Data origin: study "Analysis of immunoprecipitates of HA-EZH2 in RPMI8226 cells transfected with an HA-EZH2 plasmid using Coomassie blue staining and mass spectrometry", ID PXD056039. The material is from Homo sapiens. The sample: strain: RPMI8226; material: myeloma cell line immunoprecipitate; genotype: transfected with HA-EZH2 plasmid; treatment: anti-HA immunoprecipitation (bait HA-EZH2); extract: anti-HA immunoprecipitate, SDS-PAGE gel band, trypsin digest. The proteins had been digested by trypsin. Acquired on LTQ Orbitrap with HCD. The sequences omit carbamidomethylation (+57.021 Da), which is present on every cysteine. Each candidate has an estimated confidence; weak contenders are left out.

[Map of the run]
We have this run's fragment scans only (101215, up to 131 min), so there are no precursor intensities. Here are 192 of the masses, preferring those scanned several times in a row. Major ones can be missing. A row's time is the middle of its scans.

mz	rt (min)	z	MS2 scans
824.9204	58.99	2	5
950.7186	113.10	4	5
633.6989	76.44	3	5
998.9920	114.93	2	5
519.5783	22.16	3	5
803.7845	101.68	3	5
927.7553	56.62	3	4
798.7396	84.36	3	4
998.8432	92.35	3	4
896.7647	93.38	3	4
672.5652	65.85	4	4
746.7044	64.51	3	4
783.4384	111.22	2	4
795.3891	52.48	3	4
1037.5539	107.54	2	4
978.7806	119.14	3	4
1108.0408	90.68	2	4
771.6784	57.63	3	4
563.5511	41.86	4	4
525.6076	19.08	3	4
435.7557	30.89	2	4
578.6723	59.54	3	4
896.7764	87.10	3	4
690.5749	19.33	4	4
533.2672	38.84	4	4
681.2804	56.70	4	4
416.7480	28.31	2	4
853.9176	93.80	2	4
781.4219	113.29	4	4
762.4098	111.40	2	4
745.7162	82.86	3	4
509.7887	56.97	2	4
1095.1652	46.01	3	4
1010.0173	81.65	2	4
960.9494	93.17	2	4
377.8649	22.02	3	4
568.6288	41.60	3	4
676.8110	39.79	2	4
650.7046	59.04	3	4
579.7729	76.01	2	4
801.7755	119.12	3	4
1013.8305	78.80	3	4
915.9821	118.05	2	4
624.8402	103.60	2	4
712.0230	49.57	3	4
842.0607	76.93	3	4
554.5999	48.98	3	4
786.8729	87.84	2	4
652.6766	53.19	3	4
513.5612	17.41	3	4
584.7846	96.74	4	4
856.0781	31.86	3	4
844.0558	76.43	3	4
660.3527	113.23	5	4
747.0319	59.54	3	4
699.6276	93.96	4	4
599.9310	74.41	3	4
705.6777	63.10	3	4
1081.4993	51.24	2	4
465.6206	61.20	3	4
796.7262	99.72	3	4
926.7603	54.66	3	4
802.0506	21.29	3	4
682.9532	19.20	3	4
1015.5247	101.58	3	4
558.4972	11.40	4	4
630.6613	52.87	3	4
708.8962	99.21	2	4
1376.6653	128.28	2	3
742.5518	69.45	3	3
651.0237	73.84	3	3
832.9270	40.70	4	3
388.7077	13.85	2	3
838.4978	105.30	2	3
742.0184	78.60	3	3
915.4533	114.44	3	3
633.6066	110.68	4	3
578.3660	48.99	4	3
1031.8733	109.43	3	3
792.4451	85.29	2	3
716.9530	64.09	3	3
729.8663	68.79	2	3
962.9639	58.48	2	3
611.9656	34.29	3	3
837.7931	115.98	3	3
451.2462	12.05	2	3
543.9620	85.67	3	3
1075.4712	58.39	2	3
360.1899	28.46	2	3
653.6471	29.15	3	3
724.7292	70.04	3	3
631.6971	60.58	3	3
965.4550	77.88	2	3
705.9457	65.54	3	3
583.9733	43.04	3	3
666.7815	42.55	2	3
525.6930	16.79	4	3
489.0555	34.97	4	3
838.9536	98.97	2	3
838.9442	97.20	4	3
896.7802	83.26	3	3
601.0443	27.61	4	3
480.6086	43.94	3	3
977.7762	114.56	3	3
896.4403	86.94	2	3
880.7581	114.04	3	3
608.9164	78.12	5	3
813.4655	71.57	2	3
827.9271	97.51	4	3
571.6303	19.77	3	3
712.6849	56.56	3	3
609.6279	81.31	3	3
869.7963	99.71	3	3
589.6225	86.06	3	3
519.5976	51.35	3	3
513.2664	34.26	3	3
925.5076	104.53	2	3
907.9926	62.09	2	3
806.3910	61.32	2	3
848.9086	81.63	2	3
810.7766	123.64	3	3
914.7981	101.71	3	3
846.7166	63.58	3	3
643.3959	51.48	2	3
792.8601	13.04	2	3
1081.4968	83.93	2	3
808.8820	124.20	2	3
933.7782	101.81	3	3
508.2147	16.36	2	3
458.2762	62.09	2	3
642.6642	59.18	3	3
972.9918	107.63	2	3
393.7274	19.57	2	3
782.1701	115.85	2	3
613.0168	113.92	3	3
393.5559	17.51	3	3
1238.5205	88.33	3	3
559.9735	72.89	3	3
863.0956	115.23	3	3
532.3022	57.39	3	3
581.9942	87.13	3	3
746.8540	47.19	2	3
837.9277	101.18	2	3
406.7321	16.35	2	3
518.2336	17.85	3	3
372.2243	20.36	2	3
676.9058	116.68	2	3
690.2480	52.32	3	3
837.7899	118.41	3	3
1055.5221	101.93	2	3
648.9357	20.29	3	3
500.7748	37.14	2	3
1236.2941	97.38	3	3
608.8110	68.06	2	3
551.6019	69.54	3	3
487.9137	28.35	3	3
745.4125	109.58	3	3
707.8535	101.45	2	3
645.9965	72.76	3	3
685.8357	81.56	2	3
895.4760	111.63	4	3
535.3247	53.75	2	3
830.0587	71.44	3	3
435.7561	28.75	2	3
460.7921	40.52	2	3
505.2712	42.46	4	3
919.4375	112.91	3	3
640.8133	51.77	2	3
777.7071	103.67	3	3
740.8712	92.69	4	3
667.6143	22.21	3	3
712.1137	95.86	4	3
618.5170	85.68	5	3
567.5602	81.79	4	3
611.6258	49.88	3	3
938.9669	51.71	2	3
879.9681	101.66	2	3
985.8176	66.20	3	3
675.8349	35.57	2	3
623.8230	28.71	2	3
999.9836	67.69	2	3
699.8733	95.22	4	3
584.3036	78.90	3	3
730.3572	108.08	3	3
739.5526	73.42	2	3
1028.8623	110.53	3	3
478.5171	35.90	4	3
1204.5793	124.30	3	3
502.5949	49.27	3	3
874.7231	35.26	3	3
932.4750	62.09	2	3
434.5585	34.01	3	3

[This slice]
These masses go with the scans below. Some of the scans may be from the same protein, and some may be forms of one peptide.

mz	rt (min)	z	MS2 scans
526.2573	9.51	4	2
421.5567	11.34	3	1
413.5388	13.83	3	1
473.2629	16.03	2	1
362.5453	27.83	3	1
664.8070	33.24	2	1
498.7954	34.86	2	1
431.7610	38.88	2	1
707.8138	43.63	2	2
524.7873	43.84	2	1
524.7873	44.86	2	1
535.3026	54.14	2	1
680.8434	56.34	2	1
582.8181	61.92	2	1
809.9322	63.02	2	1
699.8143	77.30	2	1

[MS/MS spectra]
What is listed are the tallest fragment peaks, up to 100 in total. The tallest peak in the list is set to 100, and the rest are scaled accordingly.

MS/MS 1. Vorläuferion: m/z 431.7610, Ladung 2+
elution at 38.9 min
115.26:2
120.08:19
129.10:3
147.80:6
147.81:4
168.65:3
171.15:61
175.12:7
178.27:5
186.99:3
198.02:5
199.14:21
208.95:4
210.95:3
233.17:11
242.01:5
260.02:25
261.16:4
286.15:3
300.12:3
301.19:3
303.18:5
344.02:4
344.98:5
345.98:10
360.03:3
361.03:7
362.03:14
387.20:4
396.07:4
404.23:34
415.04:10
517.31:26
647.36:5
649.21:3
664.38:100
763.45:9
Putative IDs:
  VVFLTGAR - confident
Protein: Chondroitin sulfate synthase 2 (CHPF, Q8IZ52)
Assigned peaks:
mz,ion
120.08,immonium F
171.15,a2
175.12,y1
199.14,b2
233.17,FL-CO internal
261.16,FL internal
286.15,y3-NH3
303.18,y3
387.20,y4-NH3
404.23,y4
517.31,y5
664.38,y6
763.45,y7

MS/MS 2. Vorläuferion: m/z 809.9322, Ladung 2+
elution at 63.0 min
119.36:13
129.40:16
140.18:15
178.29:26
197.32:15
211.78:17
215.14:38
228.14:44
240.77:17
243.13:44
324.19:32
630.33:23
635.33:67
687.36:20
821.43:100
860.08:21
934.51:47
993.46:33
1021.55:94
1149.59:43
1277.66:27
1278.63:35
Putative IDs:
  EIVQQSLSVGNFAAR - confident
Protein: BEN domain-containing protein 3 (BEND3, Q5T5X7)
Assigned peaks:
mz,ion
215.14,a2
228.14,VQ internal
243.13,b2
324.19,b3-H2O
630.33,y12-H2O^2
635.33,y6
821.43,y8
934.51,y9
1021.55,y10
1149.59,y11
1277.66,y12

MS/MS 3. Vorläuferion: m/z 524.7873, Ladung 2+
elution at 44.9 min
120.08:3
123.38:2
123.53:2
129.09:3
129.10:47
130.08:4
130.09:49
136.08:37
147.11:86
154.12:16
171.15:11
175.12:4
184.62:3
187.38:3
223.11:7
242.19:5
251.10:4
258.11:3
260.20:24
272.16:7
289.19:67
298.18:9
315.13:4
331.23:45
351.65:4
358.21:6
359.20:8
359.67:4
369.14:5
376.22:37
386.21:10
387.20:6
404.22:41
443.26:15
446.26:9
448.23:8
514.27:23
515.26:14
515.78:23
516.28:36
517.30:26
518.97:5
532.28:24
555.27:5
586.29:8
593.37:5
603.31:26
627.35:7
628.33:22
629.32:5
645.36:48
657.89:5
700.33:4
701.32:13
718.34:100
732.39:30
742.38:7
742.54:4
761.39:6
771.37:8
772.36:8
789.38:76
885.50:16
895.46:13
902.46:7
Putative IDs:
  SKTSQEGALK - likely
  SKTSQGEALK - unlikely
These differ by one swap of neighbours.
Protein: Myb/SANT-like DNA-binding domain-containing protein 3 (MSANTD3, Q96H12), if the peptide is right
Assigned peaks for the leading candidate:
mz,ion
129.10,y1-H2O
130.09,y1-NH3
147.11,y1
242.19,y2-H2O
258.11,QE internal
260.20,y2
289.19,a3
315.13,QEG internal
331.23,y3
359.67,b7^2
386.21,b4-H2O
404.22,b4
514.27,b5-H2O
515.78,p-H2O^2
516.28,p-NH3^2
517.30,y5
532.28,b5
627.35,y6-H2O
628.33,y6-NH3
645.36,y6
700.33,b7-H2O
718.34,b7
732.39,y7
771.37,b8-H2O
772.36,b8-NH3
789.38,b8
902.46,b9

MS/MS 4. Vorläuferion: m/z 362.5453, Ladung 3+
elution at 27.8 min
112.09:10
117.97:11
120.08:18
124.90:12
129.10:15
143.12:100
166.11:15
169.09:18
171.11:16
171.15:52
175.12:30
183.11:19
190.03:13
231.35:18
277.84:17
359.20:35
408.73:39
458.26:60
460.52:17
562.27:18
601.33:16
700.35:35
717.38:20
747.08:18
Putative IDs:
  AVVVAWERR - confident
Protein: Vacuolar protein sorting-associated protein 16 homolog (VPS16, Q9H269)
Assigned peaks:
mz,ion
112.09,immonium R-NH3
143.12,a2
166.11,y2^2
171.11,b2
175.12,y1
359.20,y5^2
408.73,y6^2
458.26,y7^2
700.35,y5-NH3
717.38,y5

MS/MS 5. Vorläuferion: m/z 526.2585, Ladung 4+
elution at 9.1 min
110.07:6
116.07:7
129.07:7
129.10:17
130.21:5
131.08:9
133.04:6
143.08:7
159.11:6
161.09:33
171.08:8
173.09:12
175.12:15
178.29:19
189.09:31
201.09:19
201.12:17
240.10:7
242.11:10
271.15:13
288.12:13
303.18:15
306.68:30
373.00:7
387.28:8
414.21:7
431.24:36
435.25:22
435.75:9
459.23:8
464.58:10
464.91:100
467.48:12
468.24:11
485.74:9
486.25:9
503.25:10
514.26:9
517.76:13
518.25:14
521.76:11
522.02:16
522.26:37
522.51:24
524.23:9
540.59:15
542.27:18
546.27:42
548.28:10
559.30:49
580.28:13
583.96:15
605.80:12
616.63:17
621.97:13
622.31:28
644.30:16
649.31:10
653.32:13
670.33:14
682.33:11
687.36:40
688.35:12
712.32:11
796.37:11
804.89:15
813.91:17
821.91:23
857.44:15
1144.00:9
Putative IDs:
  TSAEAPSHHLQQQQQQQR - confident
Protein: TBC1 domain family member 5 (TBC1D5, Q92609)
Assigned peaks:
mz,ion
110.07,immonium H
161.09,a2
171.08,b2-H2O
175.12,y1
189.09,b2
242.11,b3-H2O
288.12,SAE internal
303.18,y2
414.21,y3-NH3
431.24,y3
521.76,p-H2O^4
542.27,y4-NH3
548.28,y13^3
559.30,y4
580.28,b11^2
644.30,b12^2
670.33,y5-NH3
687.36,y5
821.91,y13^2
857.44,y14^2

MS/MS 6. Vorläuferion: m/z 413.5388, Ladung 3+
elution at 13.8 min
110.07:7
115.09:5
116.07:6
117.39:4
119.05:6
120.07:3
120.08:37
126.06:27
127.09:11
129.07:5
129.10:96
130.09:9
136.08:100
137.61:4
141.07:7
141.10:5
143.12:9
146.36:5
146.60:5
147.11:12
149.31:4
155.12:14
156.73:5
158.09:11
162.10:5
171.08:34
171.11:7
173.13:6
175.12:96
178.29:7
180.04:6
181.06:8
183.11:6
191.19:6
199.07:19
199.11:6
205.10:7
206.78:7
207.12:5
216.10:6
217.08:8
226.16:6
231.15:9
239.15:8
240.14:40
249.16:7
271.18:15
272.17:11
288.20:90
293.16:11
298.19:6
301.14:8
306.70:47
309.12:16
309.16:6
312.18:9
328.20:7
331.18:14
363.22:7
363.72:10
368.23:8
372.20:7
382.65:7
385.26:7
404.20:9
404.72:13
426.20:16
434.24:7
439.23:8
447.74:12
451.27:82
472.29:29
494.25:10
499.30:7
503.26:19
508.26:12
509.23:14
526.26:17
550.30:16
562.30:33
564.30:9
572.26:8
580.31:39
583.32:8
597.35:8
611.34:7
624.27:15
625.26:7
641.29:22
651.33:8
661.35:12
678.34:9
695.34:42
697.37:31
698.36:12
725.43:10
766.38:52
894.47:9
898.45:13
Putative IDs:
  ESQKADEYLR - confident
Protein: Vacuolar protein sorting-associated protein 16 homolog (VPS16, Q9H269)
Assigned peaks:
mz,ion
136.08,immonium Y
158.09,y1-NH3
175.12,y1
199.07,b2-H2O
216.10,SQ internal
217.08,b2
271.18,y2-NH3
288.20,y2
328.20,QKA internal
434.24,y3-NH3
439.23,y7-NH3^2
447.74,y7^2
451.27,y3
503.26,y8-NH3^2
526.26,b5-H2O
562.30,y4-H2O
580.31,y4
641.29,b6-H2O
695.34,y5
766.38,y6
894.47,y7

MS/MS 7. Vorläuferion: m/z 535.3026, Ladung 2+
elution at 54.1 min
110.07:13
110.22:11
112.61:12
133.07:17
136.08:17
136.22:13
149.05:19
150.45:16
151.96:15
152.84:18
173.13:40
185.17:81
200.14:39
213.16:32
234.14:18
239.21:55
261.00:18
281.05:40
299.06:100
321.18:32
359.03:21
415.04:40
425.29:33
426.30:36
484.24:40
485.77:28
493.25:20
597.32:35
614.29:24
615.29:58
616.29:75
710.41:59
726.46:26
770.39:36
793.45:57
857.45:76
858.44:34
Putative IDs:
  VLM(ox)LLYSSK - confident
Protein: Prostate tumor-overexpressed gene 1 protein (PTOV1, Q86YD1) (or a close relative)
Assigned peaks:
mz,ion
136.08,immonium Y
185.17,a2
213.16,b2
234.14,y2
321.18,y3
484.24,y4
485.77,y8^2
597.32,y5
710.41,y6
793.45,y7-CH4SO
857.45,y7

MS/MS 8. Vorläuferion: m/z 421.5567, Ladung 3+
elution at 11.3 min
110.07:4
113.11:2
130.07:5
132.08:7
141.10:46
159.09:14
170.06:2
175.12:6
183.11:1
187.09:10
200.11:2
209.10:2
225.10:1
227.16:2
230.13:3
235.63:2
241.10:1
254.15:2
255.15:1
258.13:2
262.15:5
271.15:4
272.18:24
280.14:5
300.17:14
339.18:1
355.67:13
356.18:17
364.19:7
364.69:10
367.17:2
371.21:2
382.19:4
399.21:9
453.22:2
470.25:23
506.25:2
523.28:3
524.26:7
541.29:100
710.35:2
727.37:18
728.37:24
Putative IDs:
  GQRGAAPTGPGHR as its M+1 isotope - likely
Protein: Zinc finger protein 28 homolog (ZFP28, Q8NHY6), if the peptide is right
Assigned peaks:
mz,ion
110.07,immonium H
175.12,y1
200.11,b4^2
235.63,b5^2
271.15,b6^2
382.19,b4-NH3
399.21,b4
453.22,b5-NH3
470.25,b5
506.25,y5-NH3
523.28,y5
524.26,b6-NH3
541.29,b6

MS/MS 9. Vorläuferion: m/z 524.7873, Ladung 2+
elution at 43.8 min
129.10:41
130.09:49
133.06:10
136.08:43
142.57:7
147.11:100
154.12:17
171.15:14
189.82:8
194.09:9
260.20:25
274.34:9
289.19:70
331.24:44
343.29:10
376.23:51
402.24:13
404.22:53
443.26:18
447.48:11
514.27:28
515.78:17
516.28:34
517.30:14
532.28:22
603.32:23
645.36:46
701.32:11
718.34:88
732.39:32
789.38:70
Putative IDs:
  SKTSQEGALK - probable
Protein: Myb/SANT-like DNA-binding domain-containing protein 3 (MSANTD3, Q96H12)
Assigned peaks:
mz,ion
129.10,y1-H2O
130.09,y1-NH3
147.11,y1
260.20,y2
289.19,a3
331.24,y3
404.22,b4
514.27,b5-H2O
515.78,p-H2O^2
517.30,y5
532.28,b5
645.36,y6
701.32,b7-NH3
718.34,b7
732.39,y7
789.38,b8

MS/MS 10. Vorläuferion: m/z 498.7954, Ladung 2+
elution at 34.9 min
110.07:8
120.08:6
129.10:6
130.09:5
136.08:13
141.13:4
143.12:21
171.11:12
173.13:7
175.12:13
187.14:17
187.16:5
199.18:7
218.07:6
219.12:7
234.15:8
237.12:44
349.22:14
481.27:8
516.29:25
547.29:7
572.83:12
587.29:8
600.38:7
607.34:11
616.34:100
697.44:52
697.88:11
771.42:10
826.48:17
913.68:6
Putative IDs:
  AVEPALLQR - likely
Protein: Chondroitin sulfate synthase 2 (CHPF, Q8IZ52), if the peptide is right
Assigned peaks:
mz,ion
143.12,a2
171.11,b2
175.12,y1
349.22,y6^2
600.38,y5
697.44,y6
826.48,y7

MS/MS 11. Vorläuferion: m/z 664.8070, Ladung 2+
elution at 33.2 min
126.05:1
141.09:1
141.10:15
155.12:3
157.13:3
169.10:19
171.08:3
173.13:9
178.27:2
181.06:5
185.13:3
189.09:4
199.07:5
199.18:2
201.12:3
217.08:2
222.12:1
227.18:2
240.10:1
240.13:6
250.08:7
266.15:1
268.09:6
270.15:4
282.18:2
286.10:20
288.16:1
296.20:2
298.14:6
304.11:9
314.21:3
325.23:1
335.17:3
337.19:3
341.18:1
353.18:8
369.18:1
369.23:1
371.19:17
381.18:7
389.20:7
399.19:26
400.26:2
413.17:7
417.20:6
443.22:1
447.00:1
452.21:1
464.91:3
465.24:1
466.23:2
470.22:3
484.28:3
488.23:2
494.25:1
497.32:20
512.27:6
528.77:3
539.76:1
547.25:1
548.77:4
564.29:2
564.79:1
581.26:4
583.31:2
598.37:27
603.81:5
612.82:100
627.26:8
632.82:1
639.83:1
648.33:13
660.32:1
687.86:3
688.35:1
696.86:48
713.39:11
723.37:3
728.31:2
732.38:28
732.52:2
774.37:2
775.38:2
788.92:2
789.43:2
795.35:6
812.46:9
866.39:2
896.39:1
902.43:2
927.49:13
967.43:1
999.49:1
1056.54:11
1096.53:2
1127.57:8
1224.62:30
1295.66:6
Putative IDs:
  (pyro)-QSDIQNLNEER - probable
Protein: GATOR2 complex protein MIOS (MIOS, Q9NXC5)
Assigned peaks:
mz,ion
171.08,a2
181.06,b2-H2O
199.07,b2
286.10,a3
547.25,y4
660.32,y5
774.37,y6
902.43,y7

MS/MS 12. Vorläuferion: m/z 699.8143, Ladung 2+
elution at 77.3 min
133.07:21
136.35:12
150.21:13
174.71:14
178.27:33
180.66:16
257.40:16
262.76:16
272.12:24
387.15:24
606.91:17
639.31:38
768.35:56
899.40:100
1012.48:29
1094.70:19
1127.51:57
Putative IDs:
  DGVDLMESYVDR - probable
Protein: GATOR2 complex protein MIOS (MIOS, Q9NXC5)
Assigned peaks:
mz,ion
272.12,b3
387.15,b4
639.31,y5
768.35,y6
899.40,y7
1012.48,y8
1127.51,y9

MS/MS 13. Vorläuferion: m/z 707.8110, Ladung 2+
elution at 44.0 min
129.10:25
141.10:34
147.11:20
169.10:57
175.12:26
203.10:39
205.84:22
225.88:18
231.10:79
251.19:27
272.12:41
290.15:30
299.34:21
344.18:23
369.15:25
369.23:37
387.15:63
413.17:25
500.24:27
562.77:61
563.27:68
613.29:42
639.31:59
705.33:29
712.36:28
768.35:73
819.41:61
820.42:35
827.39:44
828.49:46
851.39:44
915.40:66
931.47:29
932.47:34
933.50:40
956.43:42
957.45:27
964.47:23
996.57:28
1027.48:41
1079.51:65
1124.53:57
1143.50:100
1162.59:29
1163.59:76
Against scan 12, this peptide measures about 15.99 Da heavier. Recurring here: scan 12's b3, b4, y5 and y6. Moved by the same mass: scan 12's y7 to 915.40, y9 to 1143.50.
Putative IDs:
  DGVDLM(ox)ESYVDR - confident
Protein: GATOR2 complex protein MIOS (MIOS, Q9NXC5)
Assigned peaks:
mz,ion
175.12,y1
272.12,b3
290.15,y2
369.15,b4-H2O
387.15,b4
500.24,b5
639.31,y5
768.35,y6
851.39,y7-CH4SO
915.40,y7
964.47,y8-CH4SO
1079.51,y9-CH4SO
1143.50,y9

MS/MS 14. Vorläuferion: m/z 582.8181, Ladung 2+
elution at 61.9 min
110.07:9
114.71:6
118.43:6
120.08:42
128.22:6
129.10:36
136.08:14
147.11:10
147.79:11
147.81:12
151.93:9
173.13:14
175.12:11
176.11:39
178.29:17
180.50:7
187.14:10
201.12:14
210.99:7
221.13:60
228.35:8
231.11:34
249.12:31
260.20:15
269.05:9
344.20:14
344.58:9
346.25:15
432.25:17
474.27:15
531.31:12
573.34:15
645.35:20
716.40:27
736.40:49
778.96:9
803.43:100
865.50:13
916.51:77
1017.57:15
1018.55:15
Putative IDs:
  FTLSANVGDLK - confident
Protein: Vacuolar protein sorting-associated protein 16 homolog (VPS16, Q9H269)
Assigned peaks:
mz,ion
120.08,immonium F
129.10,y1-H2O
147.11,y1
173.13,LS-CO internal
201.12,LS internal
221.13,a2
231.11,b2-H2O
249.12,b2
260.20,y2
344.20,b3-H2O
432.25,y4
531.31,y5
645.35,y6
716.40,y7
803.43,y8
916.51,y9
1017.57,y10

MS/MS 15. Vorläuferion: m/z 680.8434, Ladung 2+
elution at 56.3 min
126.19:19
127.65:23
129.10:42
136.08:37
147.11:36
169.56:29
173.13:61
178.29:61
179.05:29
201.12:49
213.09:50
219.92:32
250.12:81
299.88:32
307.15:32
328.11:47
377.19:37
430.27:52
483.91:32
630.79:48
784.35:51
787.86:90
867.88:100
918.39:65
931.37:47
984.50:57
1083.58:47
Putative IDs:
  NYVEVYYPSVK - likely
Protein: BEN domain-containing protein 3 (BEND3, Q5T5X7), if the peptide is right
Assigned peaks:
mz,ion
129.10,y1-H2O
136.08,immonium Y
147.11,y1
250.12,a2
377.19,b3
430.27,y4
984.50,y8
1083.58,y9

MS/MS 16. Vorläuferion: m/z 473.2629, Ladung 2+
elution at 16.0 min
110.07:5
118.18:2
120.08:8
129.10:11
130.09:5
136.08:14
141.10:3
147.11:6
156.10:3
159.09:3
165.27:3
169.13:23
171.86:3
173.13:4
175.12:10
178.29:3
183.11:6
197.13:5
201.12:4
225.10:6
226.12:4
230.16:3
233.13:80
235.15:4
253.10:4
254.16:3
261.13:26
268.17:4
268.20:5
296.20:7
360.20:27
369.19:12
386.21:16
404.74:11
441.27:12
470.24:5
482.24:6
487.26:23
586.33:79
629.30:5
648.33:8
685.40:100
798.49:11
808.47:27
Putative IDs:
  M(ox)IVVTPNR - confident
Protein: GATOR2 complex protein MIOS (MIOS, Q9NXC5)
Assigned peaks:
mz,ion
173.13,VT-CO internal
175.12,y1
183.11,VT-H2O internal
197.13,b2-CH4SO
201.12,VT internal
233.13,a2
261.13,b2
360.20,b3
369.19,y3-NH3
386.21,y3
441.27,p-CH4SO^2
470.24,y4-NH3
487.26,y4
586.33,y5
685.40,y6
798.49,y7

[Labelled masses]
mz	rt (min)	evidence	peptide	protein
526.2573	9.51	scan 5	TSAEAPSHHLQQQQQQQR	TBC1D5
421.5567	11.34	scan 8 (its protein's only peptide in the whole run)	GQRGAAPTGPGHR as its M+1 isotope (uncertain)	ZFP28, if the peptide is right (rests on one peptide)
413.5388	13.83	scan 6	ESQKADEYLR	VPS16
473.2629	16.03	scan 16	M(ox)IVVTPNR	MIOS
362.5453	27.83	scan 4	AVVVAWERR	VPS16
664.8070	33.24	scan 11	(pyro)-QSDIQNLNEER	MIOS
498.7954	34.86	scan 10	AVEPALLQR (uncertain)	CHPF, if the peptide is right
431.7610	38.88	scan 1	VVFLTGAR	CHPF
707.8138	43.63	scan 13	DGVDLM(ox)ESYVDR	MIOS
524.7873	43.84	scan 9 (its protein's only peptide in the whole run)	SKTSQEGALK	MSANTD3 (rests on one peptide)
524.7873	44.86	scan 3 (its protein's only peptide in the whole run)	SKTSQEGALK (uncertain)	MSANTD3, if the peptide is right (rests on one peptide)
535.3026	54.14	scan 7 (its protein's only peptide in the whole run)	VLM(ox)LLYSSK	PTOV1 (or a close relative) (rests on one peptide)
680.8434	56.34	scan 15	NYVEVYYPSVK (uncertain)	BEND3, if the peptide is right
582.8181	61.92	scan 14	FTLSANVGDLK	VPS16
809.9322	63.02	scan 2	EIVQQSLSVGNFAAR	BEND3
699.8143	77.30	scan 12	DGVDLMESYVDR	MIOS

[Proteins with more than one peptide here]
- Scans 4, 6 and 14: 3 peptides of Vacuolar protein sorting-associated protein 16 homolog (VPS16, Q9H269). These scans cover residues 153-163, 280-288 and 359-368 of its 839 residues.
- Scans 11, 12, 13 and 16: 3 peptides of GATOR2 complex protein MIOS (MIOS, Q9NXC5). These scans cover residues 338-345, 480-490 and 657-668 of its 875 residues.